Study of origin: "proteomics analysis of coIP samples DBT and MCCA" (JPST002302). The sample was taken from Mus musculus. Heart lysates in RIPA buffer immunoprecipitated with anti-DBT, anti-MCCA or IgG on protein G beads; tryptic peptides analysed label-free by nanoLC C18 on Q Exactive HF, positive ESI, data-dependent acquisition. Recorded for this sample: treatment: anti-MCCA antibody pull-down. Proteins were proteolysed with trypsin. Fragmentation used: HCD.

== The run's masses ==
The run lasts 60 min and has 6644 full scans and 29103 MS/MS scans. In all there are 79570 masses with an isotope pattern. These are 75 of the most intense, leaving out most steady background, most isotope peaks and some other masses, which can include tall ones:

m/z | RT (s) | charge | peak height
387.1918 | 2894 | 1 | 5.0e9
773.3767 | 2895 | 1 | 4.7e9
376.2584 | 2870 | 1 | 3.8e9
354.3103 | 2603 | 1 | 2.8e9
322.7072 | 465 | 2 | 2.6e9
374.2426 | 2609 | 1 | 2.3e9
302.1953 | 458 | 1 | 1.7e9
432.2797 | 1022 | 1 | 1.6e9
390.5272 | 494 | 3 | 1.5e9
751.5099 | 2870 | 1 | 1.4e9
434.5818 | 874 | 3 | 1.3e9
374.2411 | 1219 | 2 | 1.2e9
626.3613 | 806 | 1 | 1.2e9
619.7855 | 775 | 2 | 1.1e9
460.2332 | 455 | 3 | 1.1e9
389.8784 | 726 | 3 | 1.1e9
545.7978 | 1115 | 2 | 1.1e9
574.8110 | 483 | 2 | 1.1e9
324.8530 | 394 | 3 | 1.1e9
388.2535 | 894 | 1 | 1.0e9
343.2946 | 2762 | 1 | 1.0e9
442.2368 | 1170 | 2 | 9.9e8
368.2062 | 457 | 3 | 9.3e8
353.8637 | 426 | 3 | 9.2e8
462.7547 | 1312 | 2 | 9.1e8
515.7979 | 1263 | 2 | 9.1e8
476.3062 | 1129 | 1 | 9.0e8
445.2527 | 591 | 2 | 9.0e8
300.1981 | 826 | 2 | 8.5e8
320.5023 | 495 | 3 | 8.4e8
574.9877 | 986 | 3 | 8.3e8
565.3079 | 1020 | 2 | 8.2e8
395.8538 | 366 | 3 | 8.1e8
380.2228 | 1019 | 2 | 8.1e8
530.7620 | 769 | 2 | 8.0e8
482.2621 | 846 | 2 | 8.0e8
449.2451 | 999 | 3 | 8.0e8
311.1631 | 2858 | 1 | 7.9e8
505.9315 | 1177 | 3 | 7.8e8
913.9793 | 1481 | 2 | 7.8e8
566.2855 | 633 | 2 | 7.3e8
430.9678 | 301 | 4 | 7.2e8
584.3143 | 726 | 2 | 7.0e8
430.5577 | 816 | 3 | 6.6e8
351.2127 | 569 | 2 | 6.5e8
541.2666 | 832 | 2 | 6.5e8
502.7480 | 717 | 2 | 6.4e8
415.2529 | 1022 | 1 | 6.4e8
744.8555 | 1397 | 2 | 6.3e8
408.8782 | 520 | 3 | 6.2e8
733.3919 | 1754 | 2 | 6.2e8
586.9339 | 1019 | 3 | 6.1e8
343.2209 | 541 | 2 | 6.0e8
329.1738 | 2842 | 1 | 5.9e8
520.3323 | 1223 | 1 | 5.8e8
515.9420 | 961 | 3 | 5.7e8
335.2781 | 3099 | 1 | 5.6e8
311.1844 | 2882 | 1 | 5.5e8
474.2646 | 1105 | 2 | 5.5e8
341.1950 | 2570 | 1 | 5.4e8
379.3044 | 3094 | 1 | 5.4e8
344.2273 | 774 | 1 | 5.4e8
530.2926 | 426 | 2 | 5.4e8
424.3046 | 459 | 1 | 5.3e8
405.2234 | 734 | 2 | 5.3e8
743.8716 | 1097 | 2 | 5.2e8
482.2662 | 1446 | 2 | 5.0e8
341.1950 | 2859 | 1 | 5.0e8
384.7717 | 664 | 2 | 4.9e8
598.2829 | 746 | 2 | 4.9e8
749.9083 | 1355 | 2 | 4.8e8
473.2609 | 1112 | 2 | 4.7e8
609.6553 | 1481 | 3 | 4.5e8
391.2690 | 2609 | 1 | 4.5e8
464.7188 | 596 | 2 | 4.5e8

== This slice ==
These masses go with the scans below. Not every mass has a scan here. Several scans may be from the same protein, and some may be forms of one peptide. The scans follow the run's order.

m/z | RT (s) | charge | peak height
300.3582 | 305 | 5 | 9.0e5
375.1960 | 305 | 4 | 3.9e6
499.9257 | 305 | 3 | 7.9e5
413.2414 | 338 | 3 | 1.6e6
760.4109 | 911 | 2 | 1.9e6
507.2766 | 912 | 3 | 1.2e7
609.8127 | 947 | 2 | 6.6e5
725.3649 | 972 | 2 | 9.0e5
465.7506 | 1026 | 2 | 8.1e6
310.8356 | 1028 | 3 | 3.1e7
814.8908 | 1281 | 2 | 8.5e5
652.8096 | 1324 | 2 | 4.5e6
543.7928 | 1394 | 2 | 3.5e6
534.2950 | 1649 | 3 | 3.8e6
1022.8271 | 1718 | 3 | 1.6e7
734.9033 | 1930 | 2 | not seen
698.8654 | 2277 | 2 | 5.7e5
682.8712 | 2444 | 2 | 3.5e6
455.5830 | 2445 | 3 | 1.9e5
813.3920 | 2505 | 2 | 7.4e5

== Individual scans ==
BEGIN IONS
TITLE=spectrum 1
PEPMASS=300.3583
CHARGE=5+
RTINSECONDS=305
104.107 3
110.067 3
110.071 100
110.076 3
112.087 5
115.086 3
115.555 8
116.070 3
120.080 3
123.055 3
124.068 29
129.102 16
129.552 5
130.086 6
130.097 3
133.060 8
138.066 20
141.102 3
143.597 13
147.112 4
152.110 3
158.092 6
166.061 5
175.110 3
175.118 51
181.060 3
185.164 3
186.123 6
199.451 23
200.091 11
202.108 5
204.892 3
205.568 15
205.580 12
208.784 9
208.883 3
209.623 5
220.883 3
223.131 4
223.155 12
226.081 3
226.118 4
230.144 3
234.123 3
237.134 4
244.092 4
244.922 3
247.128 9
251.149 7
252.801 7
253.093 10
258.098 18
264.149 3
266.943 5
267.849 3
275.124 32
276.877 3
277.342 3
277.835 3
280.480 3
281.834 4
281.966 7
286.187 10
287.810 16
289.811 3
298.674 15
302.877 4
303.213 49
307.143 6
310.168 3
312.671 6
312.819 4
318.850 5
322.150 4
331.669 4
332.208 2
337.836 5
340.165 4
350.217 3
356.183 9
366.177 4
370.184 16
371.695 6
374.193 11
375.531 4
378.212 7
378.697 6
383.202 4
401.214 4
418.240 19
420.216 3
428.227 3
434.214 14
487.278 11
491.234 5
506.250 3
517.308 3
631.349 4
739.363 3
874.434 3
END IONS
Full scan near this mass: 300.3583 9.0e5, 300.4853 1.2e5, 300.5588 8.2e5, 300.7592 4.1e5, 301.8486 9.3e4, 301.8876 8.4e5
Shortlist: {"HHVLHDQNVDKR": "99%"}
Peak assignments: {"y1 +R": 175.118, "y2 +K": 303.213, "y2++": 152.110, "y3 +D": 418.240, "y3++": 209.623, "y4 +V": 517.308, "y5 +N": 631.349, "y7 +DQ": 874.434, "y8++ +H": 506.250, "y8+++": 337.836, "y9+++ +L": 375.531, "b2 +HH": 275.124, "b2++": 138.066, "b3 +V": 374.193, "b4 +L": 487.278, "b5++ +H": 312.671, "b5+++": 208.784, "b6 +D": 739.363, "b6++": 370.184, "b6+++": 247.128, "b7++ +Q": 434.214, "b7+++": 289.811, "b8++ +N": 491.234, "y1-NH3": 158.092, "y2-NH3": 286.187, "y2-NH3++": 143.597, "y3-NH3": 401.214, "y6-NH3++": 371.695, "b3-H2O": 356.183, "internal LH-CO": 223.155, "internal HV": 237.134, "internal DQ": 244.092, "internal LH": 251.149, "internal HD": 253.093, "internal HVL": 350.217, "internal LHD": 366.177, "immonium H": 110.071, "immonium R-NH3": 112.087}

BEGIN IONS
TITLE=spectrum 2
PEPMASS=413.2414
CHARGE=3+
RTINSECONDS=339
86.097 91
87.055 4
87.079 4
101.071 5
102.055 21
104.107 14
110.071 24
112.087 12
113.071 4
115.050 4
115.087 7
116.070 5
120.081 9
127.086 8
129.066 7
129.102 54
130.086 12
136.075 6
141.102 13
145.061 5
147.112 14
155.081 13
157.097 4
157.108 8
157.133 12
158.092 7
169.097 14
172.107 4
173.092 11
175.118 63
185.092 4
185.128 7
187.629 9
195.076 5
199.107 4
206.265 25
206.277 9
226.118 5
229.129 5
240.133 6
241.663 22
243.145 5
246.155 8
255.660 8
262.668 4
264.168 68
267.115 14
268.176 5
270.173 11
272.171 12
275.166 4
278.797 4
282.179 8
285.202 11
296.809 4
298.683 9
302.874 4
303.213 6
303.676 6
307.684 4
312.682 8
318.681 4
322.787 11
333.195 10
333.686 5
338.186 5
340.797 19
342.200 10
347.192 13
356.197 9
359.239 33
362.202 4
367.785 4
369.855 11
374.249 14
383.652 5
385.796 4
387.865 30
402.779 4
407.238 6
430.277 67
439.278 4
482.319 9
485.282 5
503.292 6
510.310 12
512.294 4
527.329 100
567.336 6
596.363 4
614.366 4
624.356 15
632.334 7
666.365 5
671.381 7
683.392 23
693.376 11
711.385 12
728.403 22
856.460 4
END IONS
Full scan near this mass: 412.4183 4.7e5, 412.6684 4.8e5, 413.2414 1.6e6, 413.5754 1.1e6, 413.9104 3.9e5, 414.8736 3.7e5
Shortlist: {"RKPGAGGSPALAR": "99%"}
Peak assignments: {"y1 +R": 175.118, "y2 +A": 246.155, "y3 +L": 359.239, "y4 +A": 430.277, "y5 +P": 527.329, "y5++": 264.168, "y6 +S": 614.366, "y6++": 307.684, "y7 +G": 671.381, "y8 +G": 728.403, "y10 +GA": 856.460, "b2 +RK": 285.202, "b4 +PG": 439.278, "b5 +A": 510.310, "b5++": 255.660, "b6 +G": 567.336, "b7 +G": 624.356, "b7++": 312.682, "b8 +S": 711.385, "b8++": 356.197, "y1-H2O": 157.108, "y1-NH3": 158.092, "y2-NH3": 229.129, "b2-NH3": 268.176, "b6-H2O++": 275.166, "b7-H2O++": 303.676, "b8-H2O": 693.376, "b8-H2O++": 347.192, "a5": 482.319, "a7": 596.363, "a8": 683.392, "p-H2O+++": 407.238, "internal GG-CO": 87.055, "internal GA-CO": 101.071, "internal GG": 115.050, "internal PG-CO": 127.086, "internal GA": 129.066, "internal PA-CO": 141.102, "internal GS": 145.061, "internal PG": 155.081, "internal SP-CO": 157.097, "internal AL-CO": 157.133, "internal PA": 169.097, "internal SP": 185.092, "internal AL": 185.128, "internal PGA": 226.118, "internal PAL": 282.179, "immonium L/I": 86.097, "immonium R-NH3": 112.087}

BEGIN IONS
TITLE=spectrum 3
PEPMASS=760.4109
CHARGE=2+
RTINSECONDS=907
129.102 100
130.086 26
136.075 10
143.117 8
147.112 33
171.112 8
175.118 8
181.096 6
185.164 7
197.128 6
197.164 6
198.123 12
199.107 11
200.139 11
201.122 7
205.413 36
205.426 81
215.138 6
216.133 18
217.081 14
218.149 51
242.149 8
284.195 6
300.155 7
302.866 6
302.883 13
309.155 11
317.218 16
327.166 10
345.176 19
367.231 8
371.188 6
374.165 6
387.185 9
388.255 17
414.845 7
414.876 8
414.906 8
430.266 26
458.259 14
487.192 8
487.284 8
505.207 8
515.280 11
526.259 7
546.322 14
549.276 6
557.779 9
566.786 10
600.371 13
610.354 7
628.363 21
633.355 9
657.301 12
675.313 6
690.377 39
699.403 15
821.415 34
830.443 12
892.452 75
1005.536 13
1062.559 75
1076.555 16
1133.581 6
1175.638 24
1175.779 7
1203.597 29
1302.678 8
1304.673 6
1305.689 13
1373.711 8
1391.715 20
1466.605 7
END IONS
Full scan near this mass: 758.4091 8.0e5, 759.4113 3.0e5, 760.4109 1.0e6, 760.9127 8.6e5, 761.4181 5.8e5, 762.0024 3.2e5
Shortlist: {"KSEIGIAMGSGTAVAK": "99%"}
Peak assignments: {"y1 +K": 147.112, "y2 +A": 218.149, "y3 +V": 317.218, "y4 +A": 388.255, "y6 +GT": 546.322, "y7 +S": 633.355, "y8 +G": 690.377, "y9 +M": 821.415, "y10 +A": 892.452, "y11 +I": 1005.536, "y12 +G": 1062.559, "y13 +I": 1175.638, "y14 +E": 1304.673, "y15 +S": 1391.715, "b2 +KS": 216.133, "b3 +E": 345.176, "b4 +I": 458.259, "b5 +G": 515.280, "b6 +I": 628.363, "b7 +A": 699.403, "b8 +M": 830.443, "b12++": 566.786, "b13 +A": 1203.597, "b14 +V": 1302.678, "b15 +A": 1373.711, "y1-H2O": 129.102, "y1-NH3": 130.086, "y2-H2O": 200.139, "y2-NH3": 201.122, "b2-H2O": 198.123, "b2-NH3": 199.107, "b3-H2O": 327.166, "b6-H2O": 610.354, "b12-H2O++": 557.779, "a4": 430.266, "a5": 487.284, "a6": 600.371, "internal IG-CO": 143.117, "internal IG": 171.112, "internal SE": 217.081, "internal GIA": 242.149, "internal IGI": 284.195, "internal EIG": 300.155, "internal SEIG": 387.185}

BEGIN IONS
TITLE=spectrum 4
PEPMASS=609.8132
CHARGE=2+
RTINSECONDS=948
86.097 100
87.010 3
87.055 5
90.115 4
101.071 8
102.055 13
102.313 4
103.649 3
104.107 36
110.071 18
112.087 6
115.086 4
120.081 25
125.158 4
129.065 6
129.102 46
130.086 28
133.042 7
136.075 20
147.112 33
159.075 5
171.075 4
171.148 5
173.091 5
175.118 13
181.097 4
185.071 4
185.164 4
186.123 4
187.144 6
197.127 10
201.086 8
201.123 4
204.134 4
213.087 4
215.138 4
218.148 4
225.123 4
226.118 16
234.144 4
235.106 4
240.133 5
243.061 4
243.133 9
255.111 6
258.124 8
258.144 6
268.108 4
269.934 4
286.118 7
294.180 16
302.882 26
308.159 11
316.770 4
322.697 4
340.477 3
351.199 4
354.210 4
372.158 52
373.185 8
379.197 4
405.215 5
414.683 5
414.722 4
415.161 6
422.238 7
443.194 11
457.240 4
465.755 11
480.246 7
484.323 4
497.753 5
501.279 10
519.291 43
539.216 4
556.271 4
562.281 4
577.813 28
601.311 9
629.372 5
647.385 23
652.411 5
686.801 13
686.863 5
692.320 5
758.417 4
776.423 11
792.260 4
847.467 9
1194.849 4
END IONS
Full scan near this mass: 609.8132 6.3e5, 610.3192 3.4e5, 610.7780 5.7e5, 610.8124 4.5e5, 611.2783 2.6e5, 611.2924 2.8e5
Shortlist: {"(-17.03)-QLM(+15.99)AEKPQFK": "99%"}
Peak assignments: {"y1 +K": 147.112, "y2 +F": 294.180, "y3 +Q": 422.238, "y4 +P": 519.291, "y5 +K": 647.385, "y6 +E": 776.423, "y7 +A": 847.467, "y8++ +M(+15.99)": 497.753, "b2 +(-17.03)-QL": 225.123, "b3 +M(+15.99)": 372.158, "b4 +A": 443.194, "y1-H2O": 129.102, "y1-NH3": 130.086, "y3-NH3": 405.215, "y4-H2O": 501.279, "y6-H2O": 758.417, "y8-CH4SO++": 465.755, "b3-CH4SO": 308.159, "b4-CH4SO": 379.197, "a2": 197.127, "p-CH4SO++": 577.813, "internal AE-CO": 173.091, "internal AE": 201.086, "internal PQ": 226.118, "internal EK-H2O": 240.133, "internal EK": 258.144, "internal KPQ": 354.210, "internal PQF": 373.185, "immonium L/I": 86.097, "immonium Q": 101.071, "immonium E": 102.055, "immonium F": 120.081}

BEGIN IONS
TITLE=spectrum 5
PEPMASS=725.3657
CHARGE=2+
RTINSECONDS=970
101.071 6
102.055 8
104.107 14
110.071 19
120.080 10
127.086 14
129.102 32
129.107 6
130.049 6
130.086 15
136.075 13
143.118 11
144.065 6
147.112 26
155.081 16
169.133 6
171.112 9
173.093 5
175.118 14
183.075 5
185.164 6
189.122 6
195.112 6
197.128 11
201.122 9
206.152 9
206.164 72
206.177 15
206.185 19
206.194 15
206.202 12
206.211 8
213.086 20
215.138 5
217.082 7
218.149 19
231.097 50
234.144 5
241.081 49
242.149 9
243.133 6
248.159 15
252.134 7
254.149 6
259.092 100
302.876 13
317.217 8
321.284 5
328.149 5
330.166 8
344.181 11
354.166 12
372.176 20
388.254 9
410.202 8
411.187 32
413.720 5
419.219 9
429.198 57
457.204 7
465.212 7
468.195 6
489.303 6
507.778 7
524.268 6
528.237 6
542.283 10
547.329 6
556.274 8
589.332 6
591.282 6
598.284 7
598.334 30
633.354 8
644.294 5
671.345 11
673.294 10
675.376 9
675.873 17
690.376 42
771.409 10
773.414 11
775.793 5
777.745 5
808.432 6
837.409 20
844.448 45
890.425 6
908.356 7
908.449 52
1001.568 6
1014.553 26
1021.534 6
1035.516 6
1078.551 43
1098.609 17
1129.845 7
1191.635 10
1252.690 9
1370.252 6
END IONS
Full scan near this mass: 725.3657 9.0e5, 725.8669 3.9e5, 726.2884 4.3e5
Relative to scan 3, the neutral mass is about 70.09 Da lighter. The peaks in common include that scan's y1, y2, y3, y4, y7 and y8.
Shortlist: {"(+42.01)-SEIGIAM(+15.99)GSGTAVAK": "80%", "other": "20%"}
Peak assignments: {"y1 +K": 147.112, "y2 +A": 218.149, "y3 +V": 317.217, "y4 +A": 388.254, "y5 +T": 489.303, "y7 +SG": 633.354, "y8 +G": 690.376, "y9 +M(+15.99)": 837.409, "y10 +A": 908.449, "y11 +I": 1021.534, "y12 +G": 1078.551, "y13 +I": 1191.635, "b1 +(+42.01)-S": 130.049, "b2 +E": 259.092, "b3 +I": 372.176, "b4 +G": 429.198, "b5 +I": 542.283, "y1-H2O": 129.102, "y1-NH3": 130.086, "y2-NH3": 201.122, "y9-CH4SO": 773.414, "y9-H2O++": 410.202, "y10-CH4SO": 844.448, "y12-CH4SO": 1014.553, "b2-H2O": 241.081, "b3-H2O": 354.166, "b4-H2O": 411.187, "b5-H2O": 524.268, "a1": 102.055, "a2": 231.097, "a3": 344.181, "internal IG-CO": 143.118, "internal TA-H2O": 155.081, "internal IG": 171.112, "internal TA": 173.093, "internal EI-CO": 215.138, "internal GIA": 242.149, "internal EI": 243.133}

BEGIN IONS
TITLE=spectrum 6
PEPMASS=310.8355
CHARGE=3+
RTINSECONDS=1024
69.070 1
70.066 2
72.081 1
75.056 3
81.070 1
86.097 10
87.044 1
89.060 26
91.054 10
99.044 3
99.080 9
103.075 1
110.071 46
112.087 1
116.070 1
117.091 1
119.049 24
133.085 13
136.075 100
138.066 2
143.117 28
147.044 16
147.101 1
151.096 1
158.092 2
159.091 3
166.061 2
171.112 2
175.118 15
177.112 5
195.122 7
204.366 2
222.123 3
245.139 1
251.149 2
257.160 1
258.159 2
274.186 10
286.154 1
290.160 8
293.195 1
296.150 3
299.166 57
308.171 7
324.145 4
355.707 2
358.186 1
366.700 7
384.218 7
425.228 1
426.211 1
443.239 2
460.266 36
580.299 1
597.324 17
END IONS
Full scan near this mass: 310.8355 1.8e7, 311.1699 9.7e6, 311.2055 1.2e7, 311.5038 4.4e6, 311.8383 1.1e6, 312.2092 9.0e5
Shortlist: {"YGIHWVR": "99%"}
Peak assignments: {"y1 +R": 175.118, "y2 +V": 274.186, "y3 +W": 460.266, "y4 +H": 597.324, "y4++": 299.166, "y5++ +I": 355.707, "y6++ +G": 384.218, "y1-NH3": 158.092, "y2-NH3": 257.160, "y3-NH3": 443.239, "y3-NH3++": 222.123, "y4-NH3": 580.299, "internal GI-CO": 143.117, "internal GI": 171.112, "internal IH": 251.149, "internal WV-CO": 258.159, "internal WV": 286.154, "internal HW-CO": 296.150, "internal GIH": 308.171, "internal HW": 324.145, "immonium V": 72.081, "immonium L/I": 86.097, "immonium H": 110.071, "immonium R-NH3": 112.087, "immonium Y": 136.075, "immonium W": 159.091}

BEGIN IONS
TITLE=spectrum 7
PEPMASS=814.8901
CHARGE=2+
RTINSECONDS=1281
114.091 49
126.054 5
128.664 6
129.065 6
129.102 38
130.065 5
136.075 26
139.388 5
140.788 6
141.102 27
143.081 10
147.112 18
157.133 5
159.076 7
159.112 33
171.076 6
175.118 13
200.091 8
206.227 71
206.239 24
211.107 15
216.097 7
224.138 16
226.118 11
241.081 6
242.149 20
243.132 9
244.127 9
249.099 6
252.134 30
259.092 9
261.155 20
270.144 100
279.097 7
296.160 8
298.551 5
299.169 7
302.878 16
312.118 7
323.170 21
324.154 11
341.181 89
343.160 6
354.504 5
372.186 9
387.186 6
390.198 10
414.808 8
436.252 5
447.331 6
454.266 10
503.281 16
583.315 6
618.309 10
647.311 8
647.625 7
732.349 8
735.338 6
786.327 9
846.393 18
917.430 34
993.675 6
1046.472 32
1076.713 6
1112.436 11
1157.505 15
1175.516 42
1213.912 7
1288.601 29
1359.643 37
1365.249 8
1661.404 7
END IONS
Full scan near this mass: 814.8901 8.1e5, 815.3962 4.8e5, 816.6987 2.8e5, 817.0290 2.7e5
Shortlist: {"(+42.01)-VQALEEANNDLENK": "70%", "other": "30%"}
Peak assignments: {"y1 +K": 147.112, "y2 +N": 261.155, "y3 +E": 390.198, "y4 +L": 503.281, "y5 +D": 618.309, "y6 +N": 732.349, "y7 +N": 846.393, "y8 +A": 917.430, "y9 +E": 1046.472, "y10 +E": 1175.516, "y11 +L": 1288.601, "y12 +A": 1359.643, "b2 +(+42.01)-VQ": 270.144, "b3 +A": 341.181, "b4 +L": 454.266, "y1-H2O": 129.102, "y2-NH3": 244.127, "y3-H2O": 372.186, "y10-H2O": 1157.505, "y13-H2O++": 735.338, "b2-H2O": 252.134, "b3-H2O": 323.170, "b3-NH3": 324.154, "b4-H2O": 436.252, "a1": 114.091, "a2": 242.149, "internal EE-H2O": 241.081, "internal LE": 243.132, "internal EE": 259.092, "internal NDL": 343.160}

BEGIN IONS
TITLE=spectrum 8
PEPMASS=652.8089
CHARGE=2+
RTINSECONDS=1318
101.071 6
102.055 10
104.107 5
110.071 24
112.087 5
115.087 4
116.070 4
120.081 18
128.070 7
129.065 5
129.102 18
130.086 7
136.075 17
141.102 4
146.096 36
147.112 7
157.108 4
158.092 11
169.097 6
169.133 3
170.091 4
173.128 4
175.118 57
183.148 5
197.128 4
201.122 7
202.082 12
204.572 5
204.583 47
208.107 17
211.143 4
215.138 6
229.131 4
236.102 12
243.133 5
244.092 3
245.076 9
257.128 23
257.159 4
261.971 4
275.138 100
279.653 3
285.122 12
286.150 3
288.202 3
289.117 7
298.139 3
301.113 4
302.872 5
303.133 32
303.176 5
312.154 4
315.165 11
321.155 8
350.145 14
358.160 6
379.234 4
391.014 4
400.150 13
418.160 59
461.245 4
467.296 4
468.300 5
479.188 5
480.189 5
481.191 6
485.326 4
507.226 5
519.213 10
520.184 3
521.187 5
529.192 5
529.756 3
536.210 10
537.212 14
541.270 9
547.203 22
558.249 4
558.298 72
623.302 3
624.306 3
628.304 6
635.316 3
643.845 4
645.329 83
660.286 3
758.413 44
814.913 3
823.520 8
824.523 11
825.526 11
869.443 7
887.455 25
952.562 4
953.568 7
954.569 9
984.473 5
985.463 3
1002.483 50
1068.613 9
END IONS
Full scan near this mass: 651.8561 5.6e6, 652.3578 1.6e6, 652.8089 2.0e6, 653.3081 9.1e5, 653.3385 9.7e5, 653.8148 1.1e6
Shortlist: {"(+26.02)-EFDELSPSAQR": "80%", "other": "20%"}
Peak assignments: {"y1 +R": 175.118, "y2 +Q": 303.176, "y4 +SA": 461.245, "y5 +P": 558.298, "y5++": 279.653, "y6 +S": 645.329, "y7 +L": 758.413, "y8 +E": 887.455, "y9 +D": 1002.483, "b2 +(+26.02)-EF": 303.133, "b3 +D": 418.160, "b4 +E": 547.203, "b5 +L": 660.286, "y1-H2O": 157.108, "y1-NH3": 158.092, "y2-NH3": 286.150, "y5-NH3": 541.270, "y6-NH3": 628.304, "y8-H2O": 869.443, "y9-H2O": 984.473, "y9-NH3": 985.463, "b2-H2O": 285.122, "b3-H2O": 400.150, "b4-H2O": 529.192, "a1": 128.070, "a2": 275.138, "internal LS-CO": 173.128, "internal LS": 201.122, "internal EL-CO": 215.138, "internal EL": 243.133, "internal DE": 245.076, "internal DEL": 358.160, "immonium Q": 101.071, "immonium E": 102.055, "immonium R-NH3": 112.087, "immonium F": 120.081}

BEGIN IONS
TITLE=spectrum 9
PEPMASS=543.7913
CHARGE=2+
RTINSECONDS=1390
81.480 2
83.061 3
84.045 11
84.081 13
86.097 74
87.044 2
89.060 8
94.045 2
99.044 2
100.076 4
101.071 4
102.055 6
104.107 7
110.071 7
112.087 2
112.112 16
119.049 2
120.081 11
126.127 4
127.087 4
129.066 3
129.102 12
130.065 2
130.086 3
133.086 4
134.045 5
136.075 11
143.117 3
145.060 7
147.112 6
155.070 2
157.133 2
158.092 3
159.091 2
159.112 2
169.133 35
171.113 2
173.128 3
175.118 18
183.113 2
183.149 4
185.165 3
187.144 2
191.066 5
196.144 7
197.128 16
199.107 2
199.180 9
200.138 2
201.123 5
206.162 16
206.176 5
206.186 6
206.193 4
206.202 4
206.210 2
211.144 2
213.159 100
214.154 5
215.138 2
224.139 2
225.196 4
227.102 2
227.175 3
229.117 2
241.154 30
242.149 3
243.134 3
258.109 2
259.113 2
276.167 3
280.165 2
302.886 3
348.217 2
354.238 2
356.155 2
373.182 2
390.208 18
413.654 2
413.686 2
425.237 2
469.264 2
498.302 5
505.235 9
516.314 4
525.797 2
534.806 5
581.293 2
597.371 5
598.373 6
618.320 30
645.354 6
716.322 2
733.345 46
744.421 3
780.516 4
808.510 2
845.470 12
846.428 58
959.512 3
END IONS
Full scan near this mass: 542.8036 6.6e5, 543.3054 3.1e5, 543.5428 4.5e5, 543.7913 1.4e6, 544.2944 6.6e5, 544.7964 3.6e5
Shortlist: {"(+26.02)-TLLDIDNTR": "85%", "other": "15%"}
Peak assignments: {"y1 +R": 175.118, "y2 +T": 276.167, "y3 +N": 390.208, "y4 +D": 505.235, "y5 +I": 618.320, "y6 +D": 733.345, "y7 +L": 846.428, "y8 +L": 959.512, "b2 +(+26.02)-TL": 241.154, "b3 +L": 354.238, "b4 +D": 469.264, "y1-NH3": 158.092, "y3-NH3": 373.182, "y6-NH3": 716.322, "a1": 100.076, "a2": 213.159, "internal LL-CO": 199.180, "internal LD-CO": 201.123, "internal LL": 227.175, "internal LD": 229.117, "immonium L/I": 86.097, "immonium R-NH3": 112.087}

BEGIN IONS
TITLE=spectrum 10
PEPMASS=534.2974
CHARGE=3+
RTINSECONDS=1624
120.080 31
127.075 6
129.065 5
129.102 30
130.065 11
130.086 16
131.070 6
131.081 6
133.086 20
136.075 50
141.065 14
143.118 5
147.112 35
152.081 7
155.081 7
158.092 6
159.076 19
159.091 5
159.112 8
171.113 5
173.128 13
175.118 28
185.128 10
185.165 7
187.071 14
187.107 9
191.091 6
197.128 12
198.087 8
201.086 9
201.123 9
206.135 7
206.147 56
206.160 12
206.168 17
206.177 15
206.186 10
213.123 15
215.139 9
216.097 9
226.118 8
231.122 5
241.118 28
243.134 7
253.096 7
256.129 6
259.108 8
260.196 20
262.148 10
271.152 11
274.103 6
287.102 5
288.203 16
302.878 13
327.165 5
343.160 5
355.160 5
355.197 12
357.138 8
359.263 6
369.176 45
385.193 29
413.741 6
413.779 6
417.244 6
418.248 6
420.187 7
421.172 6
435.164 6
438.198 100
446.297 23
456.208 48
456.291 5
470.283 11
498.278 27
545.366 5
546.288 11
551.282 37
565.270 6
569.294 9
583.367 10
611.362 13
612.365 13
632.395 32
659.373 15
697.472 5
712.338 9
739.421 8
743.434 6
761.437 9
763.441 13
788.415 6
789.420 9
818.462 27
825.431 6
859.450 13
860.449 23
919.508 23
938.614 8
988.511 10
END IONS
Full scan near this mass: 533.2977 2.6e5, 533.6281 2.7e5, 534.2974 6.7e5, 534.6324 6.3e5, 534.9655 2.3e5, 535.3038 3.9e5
Shortlist: {"(+26.02)-VDQSILTGESVSVIK": "90%"}
Peak assignments: {"y1 +K": 147.112, "y2 +I": 260.196, "y3 +V": 359.263, "y4 +S": 446.297, "y5 +V": 545.366, "y6 +S": 632.395, "y7 +E": 761.437, "y8 +G": 818.462, "y9 +T": 919.508, "b2 +(+26.02)-VD": 241.118, "b3 +Q": 369.176, "b4 +S": 456.208, "b5 +I": 569.294, "y1-H2O": 129.102, "y1-NH3": 130.086, "y4-NH3++": 215.139, "y7-H2O": 743.434, "b4-H2O": 438.198, "b5-H2O": 551.282, "a2": 213.123, "internal GES": 274.103}

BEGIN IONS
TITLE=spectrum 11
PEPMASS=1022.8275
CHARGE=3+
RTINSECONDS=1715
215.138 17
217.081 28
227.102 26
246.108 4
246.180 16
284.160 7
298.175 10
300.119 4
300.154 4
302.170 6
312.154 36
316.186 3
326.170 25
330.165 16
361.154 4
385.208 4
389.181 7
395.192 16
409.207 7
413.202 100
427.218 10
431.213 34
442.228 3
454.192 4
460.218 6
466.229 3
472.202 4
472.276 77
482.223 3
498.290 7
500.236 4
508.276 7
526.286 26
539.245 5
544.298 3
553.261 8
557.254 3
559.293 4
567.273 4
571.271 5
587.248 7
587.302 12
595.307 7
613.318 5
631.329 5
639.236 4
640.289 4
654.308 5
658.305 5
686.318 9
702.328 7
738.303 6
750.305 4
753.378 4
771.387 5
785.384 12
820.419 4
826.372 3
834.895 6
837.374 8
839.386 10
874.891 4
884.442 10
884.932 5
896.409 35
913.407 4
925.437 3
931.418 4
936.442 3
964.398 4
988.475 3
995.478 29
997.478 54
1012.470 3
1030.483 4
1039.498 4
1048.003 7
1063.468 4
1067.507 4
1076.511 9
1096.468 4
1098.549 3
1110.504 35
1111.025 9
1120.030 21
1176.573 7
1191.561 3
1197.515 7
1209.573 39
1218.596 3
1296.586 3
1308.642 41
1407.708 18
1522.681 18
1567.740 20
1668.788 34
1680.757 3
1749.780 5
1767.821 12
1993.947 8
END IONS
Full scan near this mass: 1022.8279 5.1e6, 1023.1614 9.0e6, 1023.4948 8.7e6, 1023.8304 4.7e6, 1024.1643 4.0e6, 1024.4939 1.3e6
Shortlist: {"DKPTN(+0.98)LNEM(+15.99)PLNVSNVNLSSSKC(+57.02)TEQK selected as M+2": "40%", "other": "60%"}
Peak assignments: {"y19++": 1076.511, "b4": 442.228, "b5 +N(+0.98)": 557.254, "y19-H2O++": 1067.507, "b2-NH3": 227.102, "b5-H2O": 539.245, "b8-NH3": 896.409, "b18-NH3": 1993.947, "b18-NH3++": 997.478, "b22-H2O++": 1191.561}

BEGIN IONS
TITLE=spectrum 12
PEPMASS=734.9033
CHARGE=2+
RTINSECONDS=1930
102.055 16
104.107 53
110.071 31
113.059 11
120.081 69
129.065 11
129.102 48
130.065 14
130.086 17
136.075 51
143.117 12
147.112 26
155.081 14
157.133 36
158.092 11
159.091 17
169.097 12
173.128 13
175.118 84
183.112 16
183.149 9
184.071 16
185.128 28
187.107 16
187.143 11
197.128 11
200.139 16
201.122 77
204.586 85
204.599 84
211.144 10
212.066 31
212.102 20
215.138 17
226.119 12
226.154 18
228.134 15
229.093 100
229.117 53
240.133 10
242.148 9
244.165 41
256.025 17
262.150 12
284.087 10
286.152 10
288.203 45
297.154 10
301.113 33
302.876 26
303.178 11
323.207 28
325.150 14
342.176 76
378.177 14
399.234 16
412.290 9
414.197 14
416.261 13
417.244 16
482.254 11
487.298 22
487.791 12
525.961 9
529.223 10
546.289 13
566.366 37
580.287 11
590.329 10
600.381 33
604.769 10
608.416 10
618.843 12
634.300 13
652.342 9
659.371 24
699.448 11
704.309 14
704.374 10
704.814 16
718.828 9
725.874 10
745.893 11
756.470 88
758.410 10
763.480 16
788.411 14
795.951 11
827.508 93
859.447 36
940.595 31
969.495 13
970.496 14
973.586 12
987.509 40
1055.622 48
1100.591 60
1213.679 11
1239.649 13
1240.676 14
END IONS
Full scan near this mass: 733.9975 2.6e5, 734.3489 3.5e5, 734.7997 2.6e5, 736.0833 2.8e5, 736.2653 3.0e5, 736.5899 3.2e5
Shortlist: {"DLGQDLAGVIAIQR": "90%"}
Peak assignments: {"y1 +R": 175.118, "y2 +Q": 303.178, "y3 +I": 416.261, "y4 +A": 487.298, "y5 +I": 600.381, "y6 +V": 699.448, "y7 +G": 756.470, "y8 +A": 827.508, "y9 +L": 940.595, "y10 +D": 1055.622, "b2 +DL": 229.117, "b4 +GQ": 414.197, "b5 +D": 529.223, "y1-NH3": 158.092, "y2-NH3": 286.152, "y3-NH3": 399.234, "a2": 201.122, "internal AGV": 228.134, "internal LAG": 242.148, "internal GQD": 301.113}

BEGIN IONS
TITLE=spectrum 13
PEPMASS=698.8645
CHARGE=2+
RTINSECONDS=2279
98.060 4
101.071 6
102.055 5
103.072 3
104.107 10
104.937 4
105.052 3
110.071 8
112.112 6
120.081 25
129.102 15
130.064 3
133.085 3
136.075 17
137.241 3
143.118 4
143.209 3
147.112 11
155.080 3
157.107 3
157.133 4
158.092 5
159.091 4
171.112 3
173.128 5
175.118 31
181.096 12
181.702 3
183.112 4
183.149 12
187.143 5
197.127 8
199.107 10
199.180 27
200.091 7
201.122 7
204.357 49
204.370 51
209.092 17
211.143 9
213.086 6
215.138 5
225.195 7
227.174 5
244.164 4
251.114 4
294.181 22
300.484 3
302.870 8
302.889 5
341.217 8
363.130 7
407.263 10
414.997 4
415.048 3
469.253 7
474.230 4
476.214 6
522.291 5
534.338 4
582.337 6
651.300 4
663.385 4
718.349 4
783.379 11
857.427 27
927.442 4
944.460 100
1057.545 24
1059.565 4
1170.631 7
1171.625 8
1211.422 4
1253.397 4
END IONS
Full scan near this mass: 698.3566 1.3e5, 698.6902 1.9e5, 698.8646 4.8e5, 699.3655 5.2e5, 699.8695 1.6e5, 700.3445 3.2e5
Shortlist: {"EPLISGW(+31.99)LFFR": "90%"}
Peak assignments: {"y1 +R": 175.118, "y3 +FF": 469.253, "y4 +L": 582.337, "y6 +GW(+31.99)": 857.427, "y7 +S": 944.460, "y8 +I": 1057.545, "y9 +L": 1170.631, "y1-H2O": 157.107, "y1-NH3": 158.092, "y5-NH3": 783.379, "y7-NH3": 927.442, "b2-H2O": 209.092, "b5-H2O": 522.291, "a1": 102.055, "a2": 199.107, "internal SGW(+31.99)": 363.130, "internal ISGW(+31.99)": 476.214, "immonium F": 120.081, "immonium W": 159.091, "y9 M+1": 1171.625}

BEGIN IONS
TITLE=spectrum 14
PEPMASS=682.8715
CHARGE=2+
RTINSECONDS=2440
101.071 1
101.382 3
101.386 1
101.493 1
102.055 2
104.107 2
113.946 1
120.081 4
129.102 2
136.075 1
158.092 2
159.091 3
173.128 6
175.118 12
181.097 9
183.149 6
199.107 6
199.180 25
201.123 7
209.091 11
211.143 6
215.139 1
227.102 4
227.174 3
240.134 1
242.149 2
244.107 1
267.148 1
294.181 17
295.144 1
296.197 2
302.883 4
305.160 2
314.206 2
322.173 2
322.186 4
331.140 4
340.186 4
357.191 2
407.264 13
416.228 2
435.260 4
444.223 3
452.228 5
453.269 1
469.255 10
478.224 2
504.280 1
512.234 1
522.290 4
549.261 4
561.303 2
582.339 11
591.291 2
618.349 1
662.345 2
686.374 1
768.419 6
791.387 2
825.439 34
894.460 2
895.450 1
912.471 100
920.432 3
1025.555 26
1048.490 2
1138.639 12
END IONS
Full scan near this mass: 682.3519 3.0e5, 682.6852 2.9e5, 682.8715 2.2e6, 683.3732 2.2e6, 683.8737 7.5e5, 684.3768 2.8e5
Relative to scan 13, the neutral mass is about 31.99 Da lighter. Recurring here: that scan's y1, y3 and y4. Shifted by that mass: that scan's y6 to 825.439, y7 to 912.471, y8 to 1025.555, y9 to 1138.639.
Shortlist: {"EPLISGWLFFR": "99%"}
Peak assignments: {"y1 +R": 175.118, "y2 +F": 322.186, "y3 +F": 469.255, "y4 +L": 582.339, "y5 +W": 768.419, "y6 +G": 825.439, "y7 +S": 912.471, "y8 +I": 1025.555, "y9 +L": 1138.639, "y10++ +P": 618.349, "b2 +EP": 227.102, "b3 +L": 340.186, "b4 +I": 453.269, "y1-NH3": 158.092, "y2-NH3": 305.160, "y3-NH3": 452.228, "y7-H2O": 894.460, "y7-NH3": 895.450, "y8-H2O++": 504.280, "b2-H2O": 209.091, "b3-H2O": 322.173, "b4-H2O": 435.260, "b5-H2O": 522.290, "a1": 102.055, "a2": 199.107, "internal PL-CO": 183.149, "internal LI-CO": 199.180, "internal PL": 211.143, "internal LI": 227.174, "internal GW": 244.107, "internal FF-CO": 267.148, "internal FF": 295.144, "internal LIS-H2O": 296.197, "internal LIS": 314.206, "internal SGW": 331.140, "internal GWL": 357.191, "internal ISGW": 444.223, "immonium F": 120.081, "immonium W": 159.091}
Probably mixed in: SLEAEILQLQEELASSER (3+, m/z 682.35): b2 201.123, y4 478.224, y5 549.261, y6 662.345, y7 791.387, y8 920.432, y9 1048.490

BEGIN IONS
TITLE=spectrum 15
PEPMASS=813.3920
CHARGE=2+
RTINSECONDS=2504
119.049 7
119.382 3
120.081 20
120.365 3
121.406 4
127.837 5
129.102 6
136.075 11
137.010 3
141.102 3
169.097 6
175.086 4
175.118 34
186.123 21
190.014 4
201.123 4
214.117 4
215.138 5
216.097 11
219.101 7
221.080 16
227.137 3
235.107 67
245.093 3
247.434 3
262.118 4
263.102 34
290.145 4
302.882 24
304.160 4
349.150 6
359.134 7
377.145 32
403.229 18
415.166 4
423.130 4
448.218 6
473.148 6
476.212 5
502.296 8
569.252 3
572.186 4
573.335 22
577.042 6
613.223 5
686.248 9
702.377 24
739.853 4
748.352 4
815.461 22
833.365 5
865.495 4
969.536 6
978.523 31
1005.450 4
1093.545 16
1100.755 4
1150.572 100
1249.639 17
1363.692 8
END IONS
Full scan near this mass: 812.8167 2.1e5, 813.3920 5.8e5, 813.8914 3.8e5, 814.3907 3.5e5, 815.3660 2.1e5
Shortlist: {"DFNVGDYIEAVLDR": "99%"}
Peak assignments: {"y1 +R": 175.118, "y2 +D": 290.145, "y3 +L": 403.229, "y4 +V": 502.296, "y5 +A": 573.335, "y6 +E": 702.377, "y7 +I": 815.461, "y8 +Y": 978.523, "y9 +D": 1093.545, "y10 +G": 1150.572, "y11 +V": 1249.639, "y12 +N": 1363.692, "b2 +DF": 263.102, "b3 +N": 377.145, "b4 +V": 476.212, "b2-H2O": 245.093, "b3-H2O": 359.134, "a2": 235.107, "a3": 349.150, "a4": 448.218, "internal NV-CO": 186.123, "internal NV": 214.117, "internal FN": 262.118, "immonium F": 120.081, "immonium Y": 136.075}

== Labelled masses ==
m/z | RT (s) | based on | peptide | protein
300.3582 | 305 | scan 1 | HHVLHDQNVDKR | Ogdh
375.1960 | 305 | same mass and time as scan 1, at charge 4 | HHVLHDQNVDKR | Ogdh
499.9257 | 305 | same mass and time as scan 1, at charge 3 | HHVLHDQNVDKR | Ogdh
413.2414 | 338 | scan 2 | RKPGAGGSPALAR | Map7d1
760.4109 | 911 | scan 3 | KSEIGIAMGSGTAVAK | Atp2a2
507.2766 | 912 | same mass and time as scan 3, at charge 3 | KSEIGIAMGSGTAVAK | Atp2a2
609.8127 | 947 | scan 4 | (-17.03)-QLM(+15.99)AEKPQFK | Sptb
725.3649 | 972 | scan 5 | (+42.01)-SEIGIAM(+15.99)GSGTAVAK (uncertain) | Atp2a2, if the peptide is right
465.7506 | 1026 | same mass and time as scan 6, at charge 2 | YGIHWVR | a variant or close relative of Ighv2-5
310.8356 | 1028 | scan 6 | YGIHWVR | a variant or close relative of Ighv2-5
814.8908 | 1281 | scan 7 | (+42.01)-VQALEEANNDLENK (uncertain) | KRT9 of Homo sapiens (or a close relative), a contaminant, if the peptide is right
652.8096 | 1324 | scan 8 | (+26.02)-EFDELSPSAQR (uncertain) | Atp2a2, if the peptide is right
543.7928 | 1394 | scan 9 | (+26.02)-TLLDIDNTR | KRT9 of Homo sapiens (or a close relative), a contaminant
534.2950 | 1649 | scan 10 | (+26.02)-VDQSILTGESVSVIK | Atp2a2 (or a close relative)
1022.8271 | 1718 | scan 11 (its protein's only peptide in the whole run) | DKPTN(+0.98)LNEM(+15.99)PLNVSNVNLSSSKC(+57.02)TEQK selected as M+2 (only a guess) | Xirp2, if the peptide is right (rests on one peptide)
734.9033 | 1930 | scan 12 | DLGQDLAGVIAIQR | Sptb
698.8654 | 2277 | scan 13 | EPLISGW(+31.99)LFFR | Atp2a2 (or a close relative)
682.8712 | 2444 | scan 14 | EPLISGWLFFR | Atp2a2 (or a close relative)
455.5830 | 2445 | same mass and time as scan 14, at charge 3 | EPLISGWLFFR | Atp2a2 (or a close relative)
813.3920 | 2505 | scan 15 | DFNVGDYIEAVLDR | Pygb

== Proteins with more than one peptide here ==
- Scans 3, 10, 13 and 14: 3 peptides of Sarcoplasmic/endoplasmic reticulum calcium ATPase 2 (Atp2a2, O55143). These scans cover residues 175-189, 712-727 and 825-835 of its 1044 residues. 2 of the peptides could also come from a close relative. Scans 5 and 8 may belong here too.
- Scans 4 and 12: 2 peptides of Spectrin beta chain, erythrocytic (Sptb, P15508). These scans cover residues 974-987 and 1330-1339 of its 2128 residues.